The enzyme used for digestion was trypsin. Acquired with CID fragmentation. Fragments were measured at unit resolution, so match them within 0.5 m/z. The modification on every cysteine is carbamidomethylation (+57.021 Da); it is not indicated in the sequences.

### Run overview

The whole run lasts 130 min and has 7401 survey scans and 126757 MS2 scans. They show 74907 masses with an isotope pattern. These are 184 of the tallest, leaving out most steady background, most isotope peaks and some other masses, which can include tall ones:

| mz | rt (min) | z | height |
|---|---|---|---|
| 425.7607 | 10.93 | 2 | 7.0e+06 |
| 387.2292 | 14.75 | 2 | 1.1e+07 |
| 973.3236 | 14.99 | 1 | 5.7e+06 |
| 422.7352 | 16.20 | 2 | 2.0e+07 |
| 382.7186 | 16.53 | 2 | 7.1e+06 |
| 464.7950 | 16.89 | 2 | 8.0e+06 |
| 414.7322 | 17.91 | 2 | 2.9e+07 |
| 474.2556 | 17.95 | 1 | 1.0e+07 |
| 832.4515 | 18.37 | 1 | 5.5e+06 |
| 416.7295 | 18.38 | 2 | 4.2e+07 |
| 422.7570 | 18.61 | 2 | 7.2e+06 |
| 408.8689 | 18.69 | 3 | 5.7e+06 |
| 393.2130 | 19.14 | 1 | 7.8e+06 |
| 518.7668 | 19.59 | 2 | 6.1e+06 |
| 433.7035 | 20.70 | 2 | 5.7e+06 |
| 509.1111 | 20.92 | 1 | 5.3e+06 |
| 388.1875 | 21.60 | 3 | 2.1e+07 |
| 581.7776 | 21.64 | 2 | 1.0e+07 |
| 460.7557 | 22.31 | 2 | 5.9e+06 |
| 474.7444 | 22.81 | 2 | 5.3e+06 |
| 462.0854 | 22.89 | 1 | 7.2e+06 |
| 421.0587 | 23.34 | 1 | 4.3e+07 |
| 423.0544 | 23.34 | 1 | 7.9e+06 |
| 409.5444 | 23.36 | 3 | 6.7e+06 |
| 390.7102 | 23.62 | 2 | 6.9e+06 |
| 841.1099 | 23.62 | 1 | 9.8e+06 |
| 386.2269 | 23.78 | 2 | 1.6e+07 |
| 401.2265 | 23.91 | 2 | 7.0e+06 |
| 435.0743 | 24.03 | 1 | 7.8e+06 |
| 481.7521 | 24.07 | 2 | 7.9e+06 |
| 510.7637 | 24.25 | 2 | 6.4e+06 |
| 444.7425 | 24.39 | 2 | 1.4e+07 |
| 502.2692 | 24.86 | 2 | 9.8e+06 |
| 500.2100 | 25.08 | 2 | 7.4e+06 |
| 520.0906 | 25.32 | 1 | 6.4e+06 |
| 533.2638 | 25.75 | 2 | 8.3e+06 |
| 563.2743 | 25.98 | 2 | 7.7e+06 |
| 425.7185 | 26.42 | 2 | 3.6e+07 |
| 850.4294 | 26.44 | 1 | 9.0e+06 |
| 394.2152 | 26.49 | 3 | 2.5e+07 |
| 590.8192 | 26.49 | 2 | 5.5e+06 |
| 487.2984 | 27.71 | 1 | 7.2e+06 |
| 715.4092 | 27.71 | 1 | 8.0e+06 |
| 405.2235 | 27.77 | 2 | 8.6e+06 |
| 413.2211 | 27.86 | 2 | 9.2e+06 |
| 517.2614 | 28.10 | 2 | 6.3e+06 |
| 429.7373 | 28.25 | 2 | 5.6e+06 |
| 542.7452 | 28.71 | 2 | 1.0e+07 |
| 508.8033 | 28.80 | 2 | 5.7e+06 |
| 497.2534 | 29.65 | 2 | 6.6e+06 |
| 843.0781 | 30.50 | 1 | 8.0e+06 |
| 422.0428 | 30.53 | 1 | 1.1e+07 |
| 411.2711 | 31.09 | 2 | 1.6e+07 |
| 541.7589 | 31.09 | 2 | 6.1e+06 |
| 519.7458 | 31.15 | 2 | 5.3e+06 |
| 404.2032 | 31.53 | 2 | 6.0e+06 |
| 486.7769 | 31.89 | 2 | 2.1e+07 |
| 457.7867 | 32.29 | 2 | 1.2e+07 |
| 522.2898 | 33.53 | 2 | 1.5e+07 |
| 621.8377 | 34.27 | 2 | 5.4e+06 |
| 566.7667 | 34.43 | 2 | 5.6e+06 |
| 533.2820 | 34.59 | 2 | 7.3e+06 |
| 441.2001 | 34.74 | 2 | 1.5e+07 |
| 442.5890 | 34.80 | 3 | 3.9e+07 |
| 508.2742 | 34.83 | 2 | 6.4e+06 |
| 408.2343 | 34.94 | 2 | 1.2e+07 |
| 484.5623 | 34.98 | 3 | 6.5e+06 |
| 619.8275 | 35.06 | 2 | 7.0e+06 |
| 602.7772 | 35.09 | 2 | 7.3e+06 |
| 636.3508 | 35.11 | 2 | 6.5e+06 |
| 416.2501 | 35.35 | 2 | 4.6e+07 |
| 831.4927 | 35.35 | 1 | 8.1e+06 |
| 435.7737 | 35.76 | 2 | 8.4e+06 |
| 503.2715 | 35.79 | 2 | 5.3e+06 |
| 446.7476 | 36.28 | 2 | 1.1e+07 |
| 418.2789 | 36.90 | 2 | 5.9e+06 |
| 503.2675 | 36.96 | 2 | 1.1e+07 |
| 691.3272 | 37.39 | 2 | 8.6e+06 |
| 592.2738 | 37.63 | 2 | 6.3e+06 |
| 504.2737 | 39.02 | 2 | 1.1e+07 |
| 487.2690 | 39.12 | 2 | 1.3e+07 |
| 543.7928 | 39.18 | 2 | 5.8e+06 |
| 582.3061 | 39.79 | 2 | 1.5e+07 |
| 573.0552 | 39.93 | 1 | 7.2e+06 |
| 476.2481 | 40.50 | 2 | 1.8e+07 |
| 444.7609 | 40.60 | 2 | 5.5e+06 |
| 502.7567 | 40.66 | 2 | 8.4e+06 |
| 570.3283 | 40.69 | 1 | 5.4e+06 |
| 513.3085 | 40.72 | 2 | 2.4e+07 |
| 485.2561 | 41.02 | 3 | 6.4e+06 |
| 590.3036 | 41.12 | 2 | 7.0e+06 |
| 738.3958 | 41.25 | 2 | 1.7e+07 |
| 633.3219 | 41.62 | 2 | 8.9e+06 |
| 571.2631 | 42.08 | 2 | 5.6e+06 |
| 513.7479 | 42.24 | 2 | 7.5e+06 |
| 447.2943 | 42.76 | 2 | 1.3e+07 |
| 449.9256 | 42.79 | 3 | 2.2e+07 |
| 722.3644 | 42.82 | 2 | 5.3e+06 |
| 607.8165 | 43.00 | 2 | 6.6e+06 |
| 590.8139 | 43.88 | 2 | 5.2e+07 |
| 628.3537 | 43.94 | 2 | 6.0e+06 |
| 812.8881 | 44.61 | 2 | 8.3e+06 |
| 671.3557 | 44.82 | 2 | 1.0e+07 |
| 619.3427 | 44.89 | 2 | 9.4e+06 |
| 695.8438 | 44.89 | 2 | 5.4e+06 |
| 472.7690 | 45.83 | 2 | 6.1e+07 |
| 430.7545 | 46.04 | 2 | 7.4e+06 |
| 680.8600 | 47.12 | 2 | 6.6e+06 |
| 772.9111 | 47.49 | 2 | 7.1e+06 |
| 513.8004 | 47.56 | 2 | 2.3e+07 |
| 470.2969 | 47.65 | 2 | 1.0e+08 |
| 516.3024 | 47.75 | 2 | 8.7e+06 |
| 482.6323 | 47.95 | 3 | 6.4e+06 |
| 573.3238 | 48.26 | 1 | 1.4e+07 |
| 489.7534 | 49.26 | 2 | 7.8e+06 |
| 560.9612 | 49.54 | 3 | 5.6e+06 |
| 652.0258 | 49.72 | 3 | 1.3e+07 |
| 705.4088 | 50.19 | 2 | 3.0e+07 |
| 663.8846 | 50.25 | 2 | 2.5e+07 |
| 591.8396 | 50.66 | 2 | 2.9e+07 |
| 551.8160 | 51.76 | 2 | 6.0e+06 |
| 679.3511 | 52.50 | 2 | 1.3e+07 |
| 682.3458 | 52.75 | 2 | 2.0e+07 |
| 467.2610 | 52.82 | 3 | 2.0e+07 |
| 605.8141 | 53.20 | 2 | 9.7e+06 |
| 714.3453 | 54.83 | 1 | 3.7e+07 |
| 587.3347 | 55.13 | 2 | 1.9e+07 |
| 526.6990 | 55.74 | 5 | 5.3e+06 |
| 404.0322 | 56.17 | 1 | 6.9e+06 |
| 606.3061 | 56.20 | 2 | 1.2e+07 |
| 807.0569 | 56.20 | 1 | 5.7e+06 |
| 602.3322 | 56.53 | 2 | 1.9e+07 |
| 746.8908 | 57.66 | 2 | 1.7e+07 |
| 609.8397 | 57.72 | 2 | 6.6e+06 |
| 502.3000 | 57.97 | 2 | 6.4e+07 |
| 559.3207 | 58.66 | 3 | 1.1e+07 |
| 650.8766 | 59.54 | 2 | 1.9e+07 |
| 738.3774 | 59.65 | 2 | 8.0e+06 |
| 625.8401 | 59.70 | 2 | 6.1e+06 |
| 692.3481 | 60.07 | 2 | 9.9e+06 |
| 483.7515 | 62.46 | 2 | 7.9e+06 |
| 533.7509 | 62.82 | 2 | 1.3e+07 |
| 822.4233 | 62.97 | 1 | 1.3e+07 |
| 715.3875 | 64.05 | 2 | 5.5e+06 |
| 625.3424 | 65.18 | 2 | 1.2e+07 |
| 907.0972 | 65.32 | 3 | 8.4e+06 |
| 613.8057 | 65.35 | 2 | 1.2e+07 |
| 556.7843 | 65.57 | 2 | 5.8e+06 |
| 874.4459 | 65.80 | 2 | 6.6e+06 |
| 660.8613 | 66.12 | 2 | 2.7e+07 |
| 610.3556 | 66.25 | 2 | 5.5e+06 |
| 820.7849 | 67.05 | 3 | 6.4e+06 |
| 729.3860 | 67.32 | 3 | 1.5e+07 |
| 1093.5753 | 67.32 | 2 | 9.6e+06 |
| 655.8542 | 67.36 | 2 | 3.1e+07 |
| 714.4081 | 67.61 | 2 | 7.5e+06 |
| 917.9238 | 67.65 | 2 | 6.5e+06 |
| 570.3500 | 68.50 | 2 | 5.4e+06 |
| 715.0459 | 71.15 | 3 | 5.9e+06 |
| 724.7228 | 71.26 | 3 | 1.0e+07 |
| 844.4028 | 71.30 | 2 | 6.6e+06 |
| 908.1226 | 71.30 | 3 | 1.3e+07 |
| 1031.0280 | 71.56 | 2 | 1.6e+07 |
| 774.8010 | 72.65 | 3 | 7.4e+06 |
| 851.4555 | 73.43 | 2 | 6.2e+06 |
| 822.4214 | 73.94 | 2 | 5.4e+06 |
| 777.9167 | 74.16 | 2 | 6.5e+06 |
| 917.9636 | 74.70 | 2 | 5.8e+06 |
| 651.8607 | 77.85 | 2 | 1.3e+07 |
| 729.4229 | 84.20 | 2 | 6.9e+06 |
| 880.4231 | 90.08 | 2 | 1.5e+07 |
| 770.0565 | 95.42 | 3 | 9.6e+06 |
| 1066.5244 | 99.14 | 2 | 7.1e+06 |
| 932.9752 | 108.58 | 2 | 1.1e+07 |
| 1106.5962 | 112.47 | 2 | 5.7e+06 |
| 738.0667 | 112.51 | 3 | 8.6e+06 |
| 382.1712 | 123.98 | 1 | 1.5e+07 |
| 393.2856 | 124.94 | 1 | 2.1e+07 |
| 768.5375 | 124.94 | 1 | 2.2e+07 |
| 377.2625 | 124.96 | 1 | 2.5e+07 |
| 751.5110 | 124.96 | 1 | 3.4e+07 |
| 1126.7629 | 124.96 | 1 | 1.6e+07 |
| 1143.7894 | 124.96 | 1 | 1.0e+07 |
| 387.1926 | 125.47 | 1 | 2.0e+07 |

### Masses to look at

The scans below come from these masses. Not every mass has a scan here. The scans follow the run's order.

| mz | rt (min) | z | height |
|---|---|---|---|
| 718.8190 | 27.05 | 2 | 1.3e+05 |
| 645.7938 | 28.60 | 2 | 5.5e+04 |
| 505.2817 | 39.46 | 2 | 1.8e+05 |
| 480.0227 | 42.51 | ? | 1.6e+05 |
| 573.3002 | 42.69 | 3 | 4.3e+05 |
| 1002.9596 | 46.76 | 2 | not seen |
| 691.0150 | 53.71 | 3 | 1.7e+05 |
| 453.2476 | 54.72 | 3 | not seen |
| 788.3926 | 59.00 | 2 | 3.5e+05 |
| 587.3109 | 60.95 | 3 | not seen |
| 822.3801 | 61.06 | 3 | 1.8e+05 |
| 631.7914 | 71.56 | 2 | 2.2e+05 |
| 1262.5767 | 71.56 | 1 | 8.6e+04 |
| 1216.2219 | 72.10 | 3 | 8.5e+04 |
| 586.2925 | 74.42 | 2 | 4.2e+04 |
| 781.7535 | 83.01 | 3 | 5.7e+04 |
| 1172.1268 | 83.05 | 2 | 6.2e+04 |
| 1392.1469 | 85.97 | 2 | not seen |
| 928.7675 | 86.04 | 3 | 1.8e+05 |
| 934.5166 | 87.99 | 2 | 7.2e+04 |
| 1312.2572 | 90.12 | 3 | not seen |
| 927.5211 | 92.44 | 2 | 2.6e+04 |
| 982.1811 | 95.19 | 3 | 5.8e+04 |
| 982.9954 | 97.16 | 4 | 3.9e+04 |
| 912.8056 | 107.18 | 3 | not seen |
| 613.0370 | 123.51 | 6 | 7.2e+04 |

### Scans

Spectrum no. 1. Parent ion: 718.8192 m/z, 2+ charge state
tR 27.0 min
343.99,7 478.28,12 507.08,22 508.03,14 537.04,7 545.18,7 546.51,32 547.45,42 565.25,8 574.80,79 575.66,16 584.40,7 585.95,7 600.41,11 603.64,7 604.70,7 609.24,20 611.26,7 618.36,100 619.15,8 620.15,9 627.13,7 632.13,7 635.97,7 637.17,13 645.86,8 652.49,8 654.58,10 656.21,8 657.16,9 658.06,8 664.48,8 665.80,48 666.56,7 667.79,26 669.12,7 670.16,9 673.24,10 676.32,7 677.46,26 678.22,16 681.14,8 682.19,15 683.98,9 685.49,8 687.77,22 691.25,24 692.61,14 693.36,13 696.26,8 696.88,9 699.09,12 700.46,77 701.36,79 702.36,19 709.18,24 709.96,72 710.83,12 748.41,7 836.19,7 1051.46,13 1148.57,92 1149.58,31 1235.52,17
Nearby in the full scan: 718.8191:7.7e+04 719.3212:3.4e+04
Ions assigned:
478.28 y4
565.25 y5
574.80 y10^2+
611.26 b6-18
618.36 y11^2+
676.32 y6-17
693.36 y6
709.96 parent-18^2+
1051.46 y9
1148.57 y10
1149.58 y10 iso1
1235.52 y11
Call: NSSPDQDQSSMLK
Confidence: almost certain, 99%
Also possible: n/a

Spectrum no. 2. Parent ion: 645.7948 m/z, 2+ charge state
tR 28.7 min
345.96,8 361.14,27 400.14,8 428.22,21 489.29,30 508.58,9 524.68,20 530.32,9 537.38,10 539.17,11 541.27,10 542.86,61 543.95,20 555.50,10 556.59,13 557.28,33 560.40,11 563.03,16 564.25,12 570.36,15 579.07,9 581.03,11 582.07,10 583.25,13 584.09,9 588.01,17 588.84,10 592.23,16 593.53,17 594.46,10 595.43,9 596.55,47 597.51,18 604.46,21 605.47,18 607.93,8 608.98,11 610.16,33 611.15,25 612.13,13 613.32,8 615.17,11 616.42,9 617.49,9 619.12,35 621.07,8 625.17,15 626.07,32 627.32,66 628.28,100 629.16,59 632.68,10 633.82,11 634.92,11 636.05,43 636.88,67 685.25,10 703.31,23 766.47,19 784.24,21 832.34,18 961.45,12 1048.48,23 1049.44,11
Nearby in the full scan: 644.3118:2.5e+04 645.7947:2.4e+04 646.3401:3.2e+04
Ions assigned:
361.14 y3
489.29 y4
524.68 y9^2+
636.88 parent-18^2+
685.25 b6-18
703.31 y6 or b6
784.24 b7-18
832.34 y7
961.45 y8
1048.48 y9
1049.44 y9 iso1
Call: EISEEDVQGER
Confidence: highly likely, 95%
Also possible: n/a

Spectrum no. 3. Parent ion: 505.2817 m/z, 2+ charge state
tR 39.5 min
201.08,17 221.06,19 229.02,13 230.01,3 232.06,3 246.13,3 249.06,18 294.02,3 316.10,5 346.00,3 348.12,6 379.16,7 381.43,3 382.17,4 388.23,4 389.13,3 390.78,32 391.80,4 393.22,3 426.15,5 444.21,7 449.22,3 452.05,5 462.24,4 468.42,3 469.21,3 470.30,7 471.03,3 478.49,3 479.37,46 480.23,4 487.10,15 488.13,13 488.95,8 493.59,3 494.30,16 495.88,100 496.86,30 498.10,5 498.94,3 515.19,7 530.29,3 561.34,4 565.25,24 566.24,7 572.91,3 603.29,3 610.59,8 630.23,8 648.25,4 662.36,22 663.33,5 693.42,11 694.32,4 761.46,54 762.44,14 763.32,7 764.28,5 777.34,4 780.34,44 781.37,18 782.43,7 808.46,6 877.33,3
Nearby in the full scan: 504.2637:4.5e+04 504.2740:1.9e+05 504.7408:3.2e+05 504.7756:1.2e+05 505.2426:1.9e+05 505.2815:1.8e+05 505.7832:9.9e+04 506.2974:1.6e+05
Ions assigned:
221.06 a2
229.02 y2-17
246.13 y2
249.06 b2
348.12 b3
444.21 y4-18
449.22 b4
462.24 y4
495.88 parent-18^2+
530.29 b5-18
561.34 y5
662.36 y6
663.33 y6 iso1
761.46 y7
762.44 y7 iso1
Call: TFVTVTDVK
Confidence: highly likely, 95%
Also possible: n/a

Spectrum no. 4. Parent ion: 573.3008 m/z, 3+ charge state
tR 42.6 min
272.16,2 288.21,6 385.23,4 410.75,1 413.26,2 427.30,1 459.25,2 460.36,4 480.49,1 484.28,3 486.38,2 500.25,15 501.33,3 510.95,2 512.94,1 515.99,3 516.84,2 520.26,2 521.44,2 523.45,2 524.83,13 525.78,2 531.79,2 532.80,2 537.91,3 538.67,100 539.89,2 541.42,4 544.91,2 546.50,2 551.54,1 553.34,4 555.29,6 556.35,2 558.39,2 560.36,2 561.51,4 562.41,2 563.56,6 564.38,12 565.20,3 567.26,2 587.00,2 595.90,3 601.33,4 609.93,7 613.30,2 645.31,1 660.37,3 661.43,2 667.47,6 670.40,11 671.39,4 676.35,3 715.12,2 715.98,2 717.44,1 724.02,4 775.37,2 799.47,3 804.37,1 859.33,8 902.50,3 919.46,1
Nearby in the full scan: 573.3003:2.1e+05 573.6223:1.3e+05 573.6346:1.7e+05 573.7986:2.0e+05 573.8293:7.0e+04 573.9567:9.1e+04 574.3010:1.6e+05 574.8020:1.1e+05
Ions assigned:
272.16 y2
385.23 y3
500.25 y4
501.33 y4 iso1
524.83 b10^2+
553.34 b11^2+
609.93 b12^2+
613.30 y5
667.47 b13^2+
670.40 y6
671.39 y6 iso1
676.35 b7
724.02 b14^2+
799.47 y7
Call: APTHAVVNEEGLDLPR
Confidence: almost certain, 99%
Also possible: n/a

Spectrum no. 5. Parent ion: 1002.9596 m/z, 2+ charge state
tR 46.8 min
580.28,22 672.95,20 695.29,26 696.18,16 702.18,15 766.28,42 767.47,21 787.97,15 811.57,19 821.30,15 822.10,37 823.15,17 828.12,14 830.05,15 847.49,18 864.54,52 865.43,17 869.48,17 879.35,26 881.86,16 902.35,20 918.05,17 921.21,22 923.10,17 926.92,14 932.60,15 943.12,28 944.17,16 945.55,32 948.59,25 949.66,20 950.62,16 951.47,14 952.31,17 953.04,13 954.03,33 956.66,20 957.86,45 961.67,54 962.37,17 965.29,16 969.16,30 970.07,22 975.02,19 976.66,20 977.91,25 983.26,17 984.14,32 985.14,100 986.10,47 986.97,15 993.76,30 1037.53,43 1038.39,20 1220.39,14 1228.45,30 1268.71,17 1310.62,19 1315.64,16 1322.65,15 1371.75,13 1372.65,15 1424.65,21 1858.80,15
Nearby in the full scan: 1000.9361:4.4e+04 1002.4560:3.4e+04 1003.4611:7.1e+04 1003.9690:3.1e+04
Ions assigned:
580.28 y5
695.29 y6
696.18 y6 iso1
766.28 y7
767.47 y7 iso1
864.54 y18^2+
879.35 y8
1037.53 y10
1038.39 y10 iso1
1371.75 y14
1424.65 b15
Call: IYGGNQGGGYSALADSSVCK picked at isotope +1
Confidence: highly likely, 90%
Also possible: n/a

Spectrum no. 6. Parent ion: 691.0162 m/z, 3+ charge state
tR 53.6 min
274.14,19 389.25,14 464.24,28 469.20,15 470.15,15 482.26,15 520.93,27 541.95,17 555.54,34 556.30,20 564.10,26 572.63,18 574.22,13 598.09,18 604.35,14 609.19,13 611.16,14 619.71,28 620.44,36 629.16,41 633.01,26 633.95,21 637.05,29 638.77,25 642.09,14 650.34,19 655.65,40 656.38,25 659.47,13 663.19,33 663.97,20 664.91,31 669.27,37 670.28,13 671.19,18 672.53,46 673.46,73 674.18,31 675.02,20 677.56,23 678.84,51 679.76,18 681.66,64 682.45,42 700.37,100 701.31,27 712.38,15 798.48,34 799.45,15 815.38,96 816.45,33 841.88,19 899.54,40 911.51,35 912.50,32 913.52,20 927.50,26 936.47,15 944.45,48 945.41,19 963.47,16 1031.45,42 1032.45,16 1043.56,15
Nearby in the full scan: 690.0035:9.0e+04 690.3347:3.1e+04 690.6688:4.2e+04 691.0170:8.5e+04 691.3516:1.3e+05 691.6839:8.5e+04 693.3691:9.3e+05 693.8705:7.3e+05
Ions assigned:
274.14 y2
389.25 y3
464.24 b8^2+
520.93 b9^2+
629.16 b11^2+
700.37 y6
701.31 y6 iso1
798.48 b7
799.45 b7 iso1
815.38 y7
816.45 y7 iso1
841.88 b15^2+
899.54 b16^2+
927.50 b8
944.45 y8
945.41 y8 iso1
1031.45 y9
1032.45 y9 iso1
Call: TVKPCLVELSEDPDVDVR
Confidence: highly likely, 90%
Also possible: n/a

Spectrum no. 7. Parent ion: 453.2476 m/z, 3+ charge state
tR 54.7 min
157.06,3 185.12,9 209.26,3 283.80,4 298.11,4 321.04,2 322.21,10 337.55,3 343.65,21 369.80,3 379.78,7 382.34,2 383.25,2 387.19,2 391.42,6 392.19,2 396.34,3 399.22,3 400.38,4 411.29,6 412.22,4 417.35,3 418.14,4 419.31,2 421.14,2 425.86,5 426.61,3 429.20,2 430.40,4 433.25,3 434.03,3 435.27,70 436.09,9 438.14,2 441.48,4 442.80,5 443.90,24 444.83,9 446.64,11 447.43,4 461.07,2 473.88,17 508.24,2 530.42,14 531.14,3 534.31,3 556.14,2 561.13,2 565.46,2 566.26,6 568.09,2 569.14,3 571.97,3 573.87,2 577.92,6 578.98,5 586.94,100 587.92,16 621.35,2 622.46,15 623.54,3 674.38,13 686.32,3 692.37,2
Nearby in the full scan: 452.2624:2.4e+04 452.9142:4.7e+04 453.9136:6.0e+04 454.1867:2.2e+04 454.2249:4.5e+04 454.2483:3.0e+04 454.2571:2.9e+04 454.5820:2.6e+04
Ions assigned:
185.12 b2
298.11 b3
411.29 b4
473.88 y8^2+
530.42 y9^2+
566.26 y4
586.94 y10^2+
622.46 y11^2+
674.38 b7-18
692.37 b7
Call: LALLGHSVFEDR picked at isotope +1
Confidence: almost certain, 99%
Also possible: n/a

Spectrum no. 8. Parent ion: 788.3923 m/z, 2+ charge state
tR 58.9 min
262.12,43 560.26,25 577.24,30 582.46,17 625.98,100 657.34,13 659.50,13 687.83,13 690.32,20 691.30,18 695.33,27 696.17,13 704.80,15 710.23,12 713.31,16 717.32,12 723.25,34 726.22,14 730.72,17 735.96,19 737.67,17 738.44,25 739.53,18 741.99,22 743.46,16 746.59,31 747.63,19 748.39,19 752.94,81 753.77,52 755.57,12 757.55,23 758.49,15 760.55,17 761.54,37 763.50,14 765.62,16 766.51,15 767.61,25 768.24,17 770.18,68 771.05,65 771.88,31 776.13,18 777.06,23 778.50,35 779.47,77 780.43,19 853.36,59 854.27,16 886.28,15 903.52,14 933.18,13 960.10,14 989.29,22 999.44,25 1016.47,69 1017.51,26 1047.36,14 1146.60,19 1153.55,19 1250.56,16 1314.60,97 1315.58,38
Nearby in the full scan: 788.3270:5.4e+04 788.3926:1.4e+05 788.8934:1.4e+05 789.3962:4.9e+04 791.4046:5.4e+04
Ions assigned:
262.12 y2
560.26 b5
577.24 y5
625.98 y10^2+
690.32 y6
695.33 a6
723.25 b6
779.47 parent-18^2+
853.36 y7
854.27 y7 iso1
886.28 b7
999.44 b8
1016.47 y8
1017.51 y8 iso1
1153.55 y9
1250.56 y10
1314.60 b11
1315.58 b11 iso1
Call: [Gln->pyro-Glu]-QTIPHYYLTVDSR
Confidence: almost certain, 99%
Also possible: n/a

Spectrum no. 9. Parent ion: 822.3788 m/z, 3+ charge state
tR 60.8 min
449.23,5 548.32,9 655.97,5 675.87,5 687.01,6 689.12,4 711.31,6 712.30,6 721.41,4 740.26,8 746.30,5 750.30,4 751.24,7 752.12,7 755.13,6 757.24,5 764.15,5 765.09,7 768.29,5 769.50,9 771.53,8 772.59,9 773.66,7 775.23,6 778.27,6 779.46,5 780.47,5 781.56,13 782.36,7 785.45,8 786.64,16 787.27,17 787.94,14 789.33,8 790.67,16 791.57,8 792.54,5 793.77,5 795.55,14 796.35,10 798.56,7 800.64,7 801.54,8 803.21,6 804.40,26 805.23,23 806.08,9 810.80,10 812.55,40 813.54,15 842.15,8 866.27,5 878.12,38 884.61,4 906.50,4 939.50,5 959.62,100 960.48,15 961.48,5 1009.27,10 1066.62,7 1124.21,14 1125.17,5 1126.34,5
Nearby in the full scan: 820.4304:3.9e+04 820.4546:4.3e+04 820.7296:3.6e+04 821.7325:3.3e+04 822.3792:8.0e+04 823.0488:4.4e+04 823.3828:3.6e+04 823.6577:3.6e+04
Ions assigned:
449.23 b4
548.32 b5
655.97 y12^2+
711.31 b6
771.53 y7-18
789.33 y7
812.55 y15^2+
878.12 y16^2+
939.50 b8
959.62 y17^2+
1009.27 y18^2+
1124.21 y20^2+
Call: FADDVYMPTDEPHGTIEATLSR
Confidence: almost certain, 99%
Also possible: n/a

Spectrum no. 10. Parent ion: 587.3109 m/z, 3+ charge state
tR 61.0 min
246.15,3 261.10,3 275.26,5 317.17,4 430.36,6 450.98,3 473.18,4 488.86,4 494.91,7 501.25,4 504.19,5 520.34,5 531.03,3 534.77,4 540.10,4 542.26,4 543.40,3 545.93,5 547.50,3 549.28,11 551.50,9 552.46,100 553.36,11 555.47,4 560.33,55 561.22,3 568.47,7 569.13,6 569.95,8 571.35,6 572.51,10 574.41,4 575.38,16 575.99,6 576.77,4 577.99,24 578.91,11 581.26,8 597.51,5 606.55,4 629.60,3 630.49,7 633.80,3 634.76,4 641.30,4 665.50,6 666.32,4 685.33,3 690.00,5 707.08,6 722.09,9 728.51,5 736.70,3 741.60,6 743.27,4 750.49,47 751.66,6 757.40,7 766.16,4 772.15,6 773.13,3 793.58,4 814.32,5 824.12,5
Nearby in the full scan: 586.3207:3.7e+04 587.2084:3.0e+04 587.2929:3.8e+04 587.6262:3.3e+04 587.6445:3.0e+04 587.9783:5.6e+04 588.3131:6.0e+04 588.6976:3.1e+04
Ions assigned:
261.10 b2
549.28 y5
750.49 y13^2+
Call: LFSFNYKPLTPYGGR
Confidence: more likely than not, 65%
Also possible: n/a

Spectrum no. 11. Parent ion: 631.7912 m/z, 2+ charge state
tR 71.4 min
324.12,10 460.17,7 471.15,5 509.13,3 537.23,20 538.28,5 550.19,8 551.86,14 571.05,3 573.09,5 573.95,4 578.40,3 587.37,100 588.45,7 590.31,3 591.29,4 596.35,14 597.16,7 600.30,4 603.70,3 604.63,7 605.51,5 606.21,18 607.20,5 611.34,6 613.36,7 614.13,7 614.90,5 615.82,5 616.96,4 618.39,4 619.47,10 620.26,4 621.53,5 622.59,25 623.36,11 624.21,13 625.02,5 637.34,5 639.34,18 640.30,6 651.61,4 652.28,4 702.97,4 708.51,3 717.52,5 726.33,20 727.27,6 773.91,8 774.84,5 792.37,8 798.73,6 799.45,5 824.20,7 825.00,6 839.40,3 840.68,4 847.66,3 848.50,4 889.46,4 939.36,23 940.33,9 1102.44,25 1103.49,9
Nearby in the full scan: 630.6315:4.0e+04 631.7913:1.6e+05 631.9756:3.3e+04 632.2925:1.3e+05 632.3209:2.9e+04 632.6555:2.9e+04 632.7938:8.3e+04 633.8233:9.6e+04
Ions assigned:
324.12 y3
471.15 y4
509.13 a4
537.23 b4
538.28 b4 iso1
606.21 b5-18
607.20 b5-18 iso1
622.59 parent-18^2+
624.21 b5
625.02 b5 iso1
639.34 y6
640.30 y6 iso1
726.33 y7
727.27 y7 iso1
792.37 b7
889.46 y8
939.36 b8
940.33 b8 iso1
1102.44 b9
1103.49 b9 iso1
Call: IEMYSPAFYAA
Confidence: almost certain, 99%
Also possible: n/a

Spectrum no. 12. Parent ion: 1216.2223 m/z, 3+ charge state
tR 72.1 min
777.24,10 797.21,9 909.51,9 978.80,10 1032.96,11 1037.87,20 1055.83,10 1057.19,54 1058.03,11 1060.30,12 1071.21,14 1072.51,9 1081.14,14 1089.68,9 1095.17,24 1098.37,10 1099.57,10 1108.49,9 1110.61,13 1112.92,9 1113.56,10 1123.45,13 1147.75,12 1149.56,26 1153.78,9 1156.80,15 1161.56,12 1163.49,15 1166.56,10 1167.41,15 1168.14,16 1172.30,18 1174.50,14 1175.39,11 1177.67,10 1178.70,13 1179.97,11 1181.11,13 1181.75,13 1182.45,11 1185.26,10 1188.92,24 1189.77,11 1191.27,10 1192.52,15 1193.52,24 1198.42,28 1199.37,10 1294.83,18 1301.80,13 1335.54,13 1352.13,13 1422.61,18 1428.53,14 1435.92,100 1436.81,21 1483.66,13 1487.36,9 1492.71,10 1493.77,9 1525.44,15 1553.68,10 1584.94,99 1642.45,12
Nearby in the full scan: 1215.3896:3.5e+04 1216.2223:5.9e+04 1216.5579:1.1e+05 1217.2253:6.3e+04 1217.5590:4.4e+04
Ions assigned:
777.24 b7
909.51 y8
1055.83 b19^2+
1057.19 y29^3+
1112.92 b20^2+
1123.45 y10
1156.80 b21^2+
1192.52 y21^2+
1294.83 y23^2+
1335.54 y12
1422.61 y13
1435.92 y26^2+
1483.66 b27^2+ or y27-18^2+
1492.71 y27^2+
1584.94 y29^2+
1642.45 y30^2+
Call: EAYDPSNPANFGLIQHQQVDSPDDVIDNTGFDK
Confidence: highly likely, 90%
Also possible: n/a

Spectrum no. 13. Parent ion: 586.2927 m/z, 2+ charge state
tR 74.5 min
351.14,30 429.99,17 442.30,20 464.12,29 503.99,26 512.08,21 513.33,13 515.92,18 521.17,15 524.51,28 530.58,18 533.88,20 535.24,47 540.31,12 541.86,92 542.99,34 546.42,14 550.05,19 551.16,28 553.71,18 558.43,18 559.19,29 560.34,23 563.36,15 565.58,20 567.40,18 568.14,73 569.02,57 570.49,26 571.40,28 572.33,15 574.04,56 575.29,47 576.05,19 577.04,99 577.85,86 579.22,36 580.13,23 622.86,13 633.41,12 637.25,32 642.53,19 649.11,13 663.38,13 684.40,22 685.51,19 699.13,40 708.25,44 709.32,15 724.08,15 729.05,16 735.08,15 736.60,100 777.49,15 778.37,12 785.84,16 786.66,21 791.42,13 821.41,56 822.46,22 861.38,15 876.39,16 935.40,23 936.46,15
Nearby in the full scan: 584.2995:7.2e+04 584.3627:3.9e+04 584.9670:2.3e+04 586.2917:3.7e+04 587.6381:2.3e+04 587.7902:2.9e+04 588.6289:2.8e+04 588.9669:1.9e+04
Ions assigned:
351.14 y3
464.12 y4
535.24 y5
577.04 parent-18^2+
637.25 b5
663.38 y6
708.25 b6
709.32 b6 iso1
821.41 b7
822.46 b7 iso1
861.38 y8
935.40 b8
936.46 b8 iso1
Call: YFPTQALNFA
Confidence: almost certain, 99%
Also possible: n/a

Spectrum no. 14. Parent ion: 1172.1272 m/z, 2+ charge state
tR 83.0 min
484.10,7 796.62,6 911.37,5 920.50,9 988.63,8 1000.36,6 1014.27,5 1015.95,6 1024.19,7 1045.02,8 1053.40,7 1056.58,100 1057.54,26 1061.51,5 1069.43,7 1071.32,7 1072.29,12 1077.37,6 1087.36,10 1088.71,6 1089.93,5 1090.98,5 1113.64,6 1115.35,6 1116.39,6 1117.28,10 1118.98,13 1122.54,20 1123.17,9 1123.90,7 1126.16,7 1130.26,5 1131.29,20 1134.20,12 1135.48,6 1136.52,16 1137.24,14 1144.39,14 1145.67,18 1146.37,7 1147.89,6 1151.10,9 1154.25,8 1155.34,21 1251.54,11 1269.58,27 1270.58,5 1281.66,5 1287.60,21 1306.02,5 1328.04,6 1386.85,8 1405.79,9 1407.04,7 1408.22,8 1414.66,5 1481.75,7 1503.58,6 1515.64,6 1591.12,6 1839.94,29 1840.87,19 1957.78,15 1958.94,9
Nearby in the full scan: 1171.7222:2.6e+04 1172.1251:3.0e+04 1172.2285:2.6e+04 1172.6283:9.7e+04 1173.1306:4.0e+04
Ions assigned:
796.62 y8
920.50 y17^2+
1056.58 y10
1057.54 y10 iso1
1069.43 b10-18
1072.29 y20^2+
1087.36 b10
1155.34 y11
1269.58 b12-18
1270.58 b12-18 iso1
1287.60 b12
1839.94 y17
1840.87 y17 iso1
1957.78 b18
1958.94 b18 iso1
Call: SIFGVPVEEETVPYPSLIPAAK
Confidence: highly likely, 90%
Also possible: n/a

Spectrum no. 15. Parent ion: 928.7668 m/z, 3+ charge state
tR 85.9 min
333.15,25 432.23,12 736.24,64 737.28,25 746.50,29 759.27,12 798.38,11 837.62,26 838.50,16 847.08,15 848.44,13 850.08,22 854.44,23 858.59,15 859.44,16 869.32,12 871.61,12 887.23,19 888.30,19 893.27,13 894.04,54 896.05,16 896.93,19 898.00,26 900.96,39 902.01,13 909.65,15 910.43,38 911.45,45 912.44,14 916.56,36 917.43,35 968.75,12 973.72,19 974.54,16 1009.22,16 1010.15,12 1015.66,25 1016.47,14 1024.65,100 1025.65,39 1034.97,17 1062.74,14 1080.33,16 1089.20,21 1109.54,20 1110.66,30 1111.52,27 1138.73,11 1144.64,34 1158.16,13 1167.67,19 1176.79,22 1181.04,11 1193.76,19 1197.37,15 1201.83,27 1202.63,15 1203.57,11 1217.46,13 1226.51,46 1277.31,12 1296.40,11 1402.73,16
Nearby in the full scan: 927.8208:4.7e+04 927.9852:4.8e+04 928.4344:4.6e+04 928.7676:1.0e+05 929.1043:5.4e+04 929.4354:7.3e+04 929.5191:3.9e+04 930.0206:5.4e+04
Ions assigned:
333.15 y3
432.23 y4
736.24 b6
737.28 b6 iso1
746.50 y7
859.44 y8
1024.65 y18^2+
1089.20 y19^2+
1109.54 b9
1167.67 b20-18^2+
1176.79 b20^2+
1226.51 b21^2+
Call: AFCDLEPIYSYEGTYDINSLVTGR picked at isotope +1
Confidence: highly likely, 90%
Also possible: n/a

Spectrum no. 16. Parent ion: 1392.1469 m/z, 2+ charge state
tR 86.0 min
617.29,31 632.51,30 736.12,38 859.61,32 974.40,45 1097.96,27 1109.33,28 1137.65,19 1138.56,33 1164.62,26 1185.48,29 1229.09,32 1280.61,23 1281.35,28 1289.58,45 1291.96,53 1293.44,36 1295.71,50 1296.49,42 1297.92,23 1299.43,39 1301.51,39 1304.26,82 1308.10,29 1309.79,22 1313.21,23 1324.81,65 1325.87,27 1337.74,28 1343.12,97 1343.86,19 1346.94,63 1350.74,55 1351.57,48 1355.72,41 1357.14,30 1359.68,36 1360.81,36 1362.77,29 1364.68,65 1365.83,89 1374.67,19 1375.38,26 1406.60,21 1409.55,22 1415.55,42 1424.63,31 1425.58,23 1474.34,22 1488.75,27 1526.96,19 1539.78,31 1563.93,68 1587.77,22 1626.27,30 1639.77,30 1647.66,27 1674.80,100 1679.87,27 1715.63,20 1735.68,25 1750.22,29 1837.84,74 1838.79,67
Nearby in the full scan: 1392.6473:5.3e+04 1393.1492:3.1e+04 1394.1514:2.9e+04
Ions assigned:
632.51 y6
736.12 b6
859.61 y8
974.40 y9
1109.33 b9
1137.65 y10
1295.71 y12
1359.68 b11
1360.81 b11 iso1
1406.60 y13-18
1424.63 y13
1425.58 y13 iso1
1488.75 b12
1587.77 y14
1674.80 y15
1837.84 y16
1838.79 y16 iso1
Call: AFCDLEPIYSYEGTYDINSLVTGR
Confidence: highly likely, 90%
Also possible: n/a

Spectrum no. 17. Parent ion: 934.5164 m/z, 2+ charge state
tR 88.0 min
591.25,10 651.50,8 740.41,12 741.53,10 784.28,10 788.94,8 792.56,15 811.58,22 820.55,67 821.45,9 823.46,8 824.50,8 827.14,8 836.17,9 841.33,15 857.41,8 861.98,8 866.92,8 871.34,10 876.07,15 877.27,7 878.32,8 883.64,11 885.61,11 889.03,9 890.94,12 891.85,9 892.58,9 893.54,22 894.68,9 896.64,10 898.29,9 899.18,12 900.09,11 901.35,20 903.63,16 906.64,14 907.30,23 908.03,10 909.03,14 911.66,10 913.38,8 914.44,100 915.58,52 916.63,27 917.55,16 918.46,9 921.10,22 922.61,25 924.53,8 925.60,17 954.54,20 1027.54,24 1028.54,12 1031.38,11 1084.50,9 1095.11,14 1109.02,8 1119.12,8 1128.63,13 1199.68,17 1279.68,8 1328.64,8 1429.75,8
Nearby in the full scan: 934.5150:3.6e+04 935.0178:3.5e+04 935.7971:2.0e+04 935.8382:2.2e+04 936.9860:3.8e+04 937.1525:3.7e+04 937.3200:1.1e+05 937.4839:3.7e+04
Ions assigned:
591.25 y5
740.41 b7
820.55 y15^2+
823.46 b8-18
841.33 b8
914.44 y8
915.58 y8 iso1
925.60 parent-18^2+
954.54 b9
1027.54 y9
1028.54 y9 iso1
1128.63 y10
1199.68 y11
1328.64 y12
1429.75 y13
Call: DLPITEATLPLIDLDTK
Confidence: almost certain, 99%
Also possible: n/a

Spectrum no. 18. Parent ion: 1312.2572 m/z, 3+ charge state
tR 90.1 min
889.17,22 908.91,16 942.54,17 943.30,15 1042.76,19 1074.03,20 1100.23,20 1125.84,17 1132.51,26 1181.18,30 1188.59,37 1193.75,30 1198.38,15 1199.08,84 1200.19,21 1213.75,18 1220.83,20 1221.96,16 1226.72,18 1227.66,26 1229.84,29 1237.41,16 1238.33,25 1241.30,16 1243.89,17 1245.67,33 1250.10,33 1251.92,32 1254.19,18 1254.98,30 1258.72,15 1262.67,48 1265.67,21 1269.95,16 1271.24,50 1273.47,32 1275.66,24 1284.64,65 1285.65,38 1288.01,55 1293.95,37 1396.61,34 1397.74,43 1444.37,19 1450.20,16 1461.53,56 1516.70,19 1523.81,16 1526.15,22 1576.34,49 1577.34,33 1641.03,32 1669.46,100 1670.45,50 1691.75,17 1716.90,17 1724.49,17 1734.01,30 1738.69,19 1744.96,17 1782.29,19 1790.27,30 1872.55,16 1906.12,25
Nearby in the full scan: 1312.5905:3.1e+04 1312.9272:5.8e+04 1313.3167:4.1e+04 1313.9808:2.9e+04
Ions assigned:
942.54 y8
1074.03 y18^2+
1188.59 y10
1199.08 y20^2+
1396.61 y23^2+
1461.53 y24^2+
1516.70 b26-18^2+ or y25-18^2+
1576.34 y26^2+
1641.03 y27^2+
1669.46 y28^2+
1790.27 y30^2+
Call: ELLNQGETEEFFTSYDEVHESFDDMGLQENLLR
Confidence: highly likely, 90%
Also possible: n/a

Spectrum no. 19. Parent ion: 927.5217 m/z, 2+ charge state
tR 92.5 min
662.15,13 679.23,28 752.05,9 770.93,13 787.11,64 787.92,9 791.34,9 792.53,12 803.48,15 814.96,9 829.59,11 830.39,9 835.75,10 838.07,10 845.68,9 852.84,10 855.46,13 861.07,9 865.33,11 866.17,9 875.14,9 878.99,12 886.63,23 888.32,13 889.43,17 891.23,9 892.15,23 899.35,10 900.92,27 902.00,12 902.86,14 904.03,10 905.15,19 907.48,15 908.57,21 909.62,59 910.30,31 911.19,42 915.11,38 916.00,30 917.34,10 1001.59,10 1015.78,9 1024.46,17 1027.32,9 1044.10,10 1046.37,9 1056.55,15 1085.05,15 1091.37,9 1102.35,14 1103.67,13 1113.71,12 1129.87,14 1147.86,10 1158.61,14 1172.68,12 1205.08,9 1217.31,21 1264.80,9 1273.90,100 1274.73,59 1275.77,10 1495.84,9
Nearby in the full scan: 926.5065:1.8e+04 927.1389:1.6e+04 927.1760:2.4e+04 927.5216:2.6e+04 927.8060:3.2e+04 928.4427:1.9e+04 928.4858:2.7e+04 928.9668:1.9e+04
Ions assigned: no assignments
Call: unknown

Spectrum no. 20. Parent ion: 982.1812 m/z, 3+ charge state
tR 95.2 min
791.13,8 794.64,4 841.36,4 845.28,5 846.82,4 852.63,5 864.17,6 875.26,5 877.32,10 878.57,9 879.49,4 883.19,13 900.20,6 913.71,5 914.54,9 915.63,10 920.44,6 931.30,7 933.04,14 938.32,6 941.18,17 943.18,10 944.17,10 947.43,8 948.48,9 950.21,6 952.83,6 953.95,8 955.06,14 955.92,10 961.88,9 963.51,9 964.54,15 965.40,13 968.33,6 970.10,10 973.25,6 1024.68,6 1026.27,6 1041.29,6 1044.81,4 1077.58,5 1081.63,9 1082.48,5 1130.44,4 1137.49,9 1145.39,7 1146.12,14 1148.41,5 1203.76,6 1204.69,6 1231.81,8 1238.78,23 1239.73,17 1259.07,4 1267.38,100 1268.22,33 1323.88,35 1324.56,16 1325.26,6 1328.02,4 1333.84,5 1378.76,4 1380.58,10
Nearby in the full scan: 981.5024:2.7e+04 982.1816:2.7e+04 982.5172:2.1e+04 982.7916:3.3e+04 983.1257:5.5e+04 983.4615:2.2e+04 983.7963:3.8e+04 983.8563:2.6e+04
Ions assigned:
1024.68 y17^2+
1081.63 y18^2+
1238.78 y20^2+
1267.38 y21^2+
1323.88 y22^2+
1380.58 y23^2+
Call: SPIIGWQNIELISDRPLETMLNEFK picked at isotope +1
Confidence: almost certain, 98%
Also possible: n/a

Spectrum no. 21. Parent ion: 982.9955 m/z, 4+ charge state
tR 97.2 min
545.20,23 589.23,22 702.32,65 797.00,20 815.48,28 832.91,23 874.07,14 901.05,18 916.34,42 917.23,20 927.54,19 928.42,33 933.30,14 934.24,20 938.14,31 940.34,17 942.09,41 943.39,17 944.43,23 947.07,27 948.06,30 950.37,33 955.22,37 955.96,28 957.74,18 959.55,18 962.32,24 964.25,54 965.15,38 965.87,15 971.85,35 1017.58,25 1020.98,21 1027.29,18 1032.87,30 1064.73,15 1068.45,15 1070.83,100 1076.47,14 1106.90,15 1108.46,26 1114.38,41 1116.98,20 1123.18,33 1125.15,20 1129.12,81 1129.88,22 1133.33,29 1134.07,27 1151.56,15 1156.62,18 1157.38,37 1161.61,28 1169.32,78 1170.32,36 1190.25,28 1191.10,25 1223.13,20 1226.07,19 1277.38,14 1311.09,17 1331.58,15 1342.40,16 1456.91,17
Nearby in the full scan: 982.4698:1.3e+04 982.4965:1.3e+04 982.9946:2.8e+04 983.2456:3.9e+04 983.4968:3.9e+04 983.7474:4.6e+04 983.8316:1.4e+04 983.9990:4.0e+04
Ions assigned:
545.20 b5
589.23 y5
702.32 y6
797.00 y14^2+
815.48 y7
916.34 y8
917.23 y8 iso1
1017.58 y9
1129.12 y32^3+
1169.32 b23^2+
1311.09 b26^2+
1456.91 b28^2+
Call: SDIQTPGLANVAATVMNLHGFQAPADYETTLIEVVDK
Confidence: highly likely, 90%
Also possible: n/a

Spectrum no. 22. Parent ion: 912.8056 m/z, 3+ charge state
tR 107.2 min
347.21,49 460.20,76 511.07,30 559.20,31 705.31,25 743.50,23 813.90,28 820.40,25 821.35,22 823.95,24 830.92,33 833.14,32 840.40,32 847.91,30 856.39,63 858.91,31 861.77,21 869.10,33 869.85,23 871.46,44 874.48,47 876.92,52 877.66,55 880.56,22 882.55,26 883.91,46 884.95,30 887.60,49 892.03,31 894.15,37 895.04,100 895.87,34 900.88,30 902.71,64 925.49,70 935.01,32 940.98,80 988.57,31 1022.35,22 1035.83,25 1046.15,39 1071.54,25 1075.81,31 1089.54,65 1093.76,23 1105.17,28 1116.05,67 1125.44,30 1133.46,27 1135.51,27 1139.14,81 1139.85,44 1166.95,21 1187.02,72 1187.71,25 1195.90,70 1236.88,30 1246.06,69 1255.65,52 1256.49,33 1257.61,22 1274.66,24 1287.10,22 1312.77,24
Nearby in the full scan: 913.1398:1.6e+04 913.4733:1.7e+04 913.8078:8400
Ions assigned:
347.21 y3
460.20 y4
559.20 y5
856.39 b9
876.92 y17^2+
887.60 y8
925.49 b19^2+
940.98 y18^2+
1071.54 b11
1089.54 y10
1139.14 b23^2+
1195.90 b24^2+
1246.06 b25^2+
1255.65 b13
1256.49 b13 iso1
1312.77 b14
Call: DAGDAVTLLQSLAGSTFDSSQLVLTAR
Confidence: highly likely, 90%
Also possible: n/a

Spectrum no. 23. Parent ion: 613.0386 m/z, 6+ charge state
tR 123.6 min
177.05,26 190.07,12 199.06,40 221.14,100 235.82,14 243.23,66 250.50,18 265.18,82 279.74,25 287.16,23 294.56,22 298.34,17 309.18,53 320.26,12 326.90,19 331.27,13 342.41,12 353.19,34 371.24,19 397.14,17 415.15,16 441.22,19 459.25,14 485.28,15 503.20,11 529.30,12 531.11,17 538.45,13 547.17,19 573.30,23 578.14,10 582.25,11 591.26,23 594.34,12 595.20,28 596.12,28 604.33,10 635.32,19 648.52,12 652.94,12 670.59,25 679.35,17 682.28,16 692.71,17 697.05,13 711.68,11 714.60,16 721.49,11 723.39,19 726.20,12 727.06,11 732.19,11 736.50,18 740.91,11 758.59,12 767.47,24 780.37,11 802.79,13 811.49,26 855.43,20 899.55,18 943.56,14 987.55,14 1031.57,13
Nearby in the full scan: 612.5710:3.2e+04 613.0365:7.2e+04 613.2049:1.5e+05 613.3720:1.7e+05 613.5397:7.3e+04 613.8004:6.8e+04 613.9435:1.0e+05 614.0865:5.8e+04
Ions assigned: no assignments
Call: no reliable match

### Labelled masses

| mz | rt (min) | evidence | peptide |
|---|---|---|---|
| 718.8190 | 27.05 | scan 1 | NSSPDQDQSSMLK |
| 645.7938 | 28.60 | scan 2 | EISEEDVQGER |
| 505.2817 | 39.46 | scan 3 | TFVTVTDVK |
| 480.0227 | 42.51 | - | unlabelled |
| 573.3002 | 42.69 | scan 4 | APTHAVVNEEGLDLPR |
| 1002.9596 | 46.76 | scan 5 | IYGGNQGGGYSALADSSVCK picked at isotope +1 |
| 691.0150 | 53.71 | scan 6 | TVKPCLVELSEDPDVDVR |
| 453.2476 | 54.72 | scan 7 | LALLGHSVFEDR picked at isotope +1 |
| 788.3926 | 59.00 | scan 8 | [Gln->pyro-Glu]-QTIPHYYLTVDSR |
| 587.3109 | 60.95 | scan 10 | LFSFNYKPLTPYGGR (uncertain) |
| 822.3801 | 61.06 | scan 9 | FADDVYMPTDEPHGTIEATLSR |
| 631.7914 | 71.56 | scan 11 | IEMYSPAFYAA |
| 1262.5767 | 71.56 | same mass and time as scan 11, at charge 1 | IEMYSPAFYAA |
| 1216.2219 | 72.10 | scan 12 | EAYDPSNPANFGLIQHQQVDSPDDVIDNTGFDK |
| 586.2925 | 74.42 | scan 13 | YFPTQALNFA |
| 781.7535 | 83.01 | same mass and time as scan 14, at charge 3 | SIFGVPVEEETVPYPSLIPAAK |
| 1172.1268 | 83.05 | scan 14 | SIFGVPVEEETVPYPSLIPAAK |
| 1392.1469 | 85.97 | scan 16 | AFCDLEPIYSYEGTYDINSLVTGR |
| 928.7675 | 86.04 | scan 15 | AFCDLEPIYSYEGTYDINSLVTGR picked at isotope +1 |
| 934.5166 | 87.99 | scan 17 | DLPITEATLPLIDLDTK |
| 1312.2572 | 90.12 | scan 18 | ELLNQGETEEFFTSYDEVHESFDDMGLQENLLR |
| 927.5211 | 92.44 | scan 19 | unlabelled |
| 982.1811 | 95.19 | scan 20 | SPIIGWQNIELISDRPLETMLNEFK picked at isotope +1 |
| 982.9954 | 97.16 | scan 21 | SDIQTPGLANVAATVMNLHGFQAPADYETTLIEVVDK |
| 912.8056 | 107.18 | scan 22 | DAGDAVTLLQSLAGSTFDSSQLVLTAR |
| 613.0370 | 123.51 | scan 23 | unlabelled |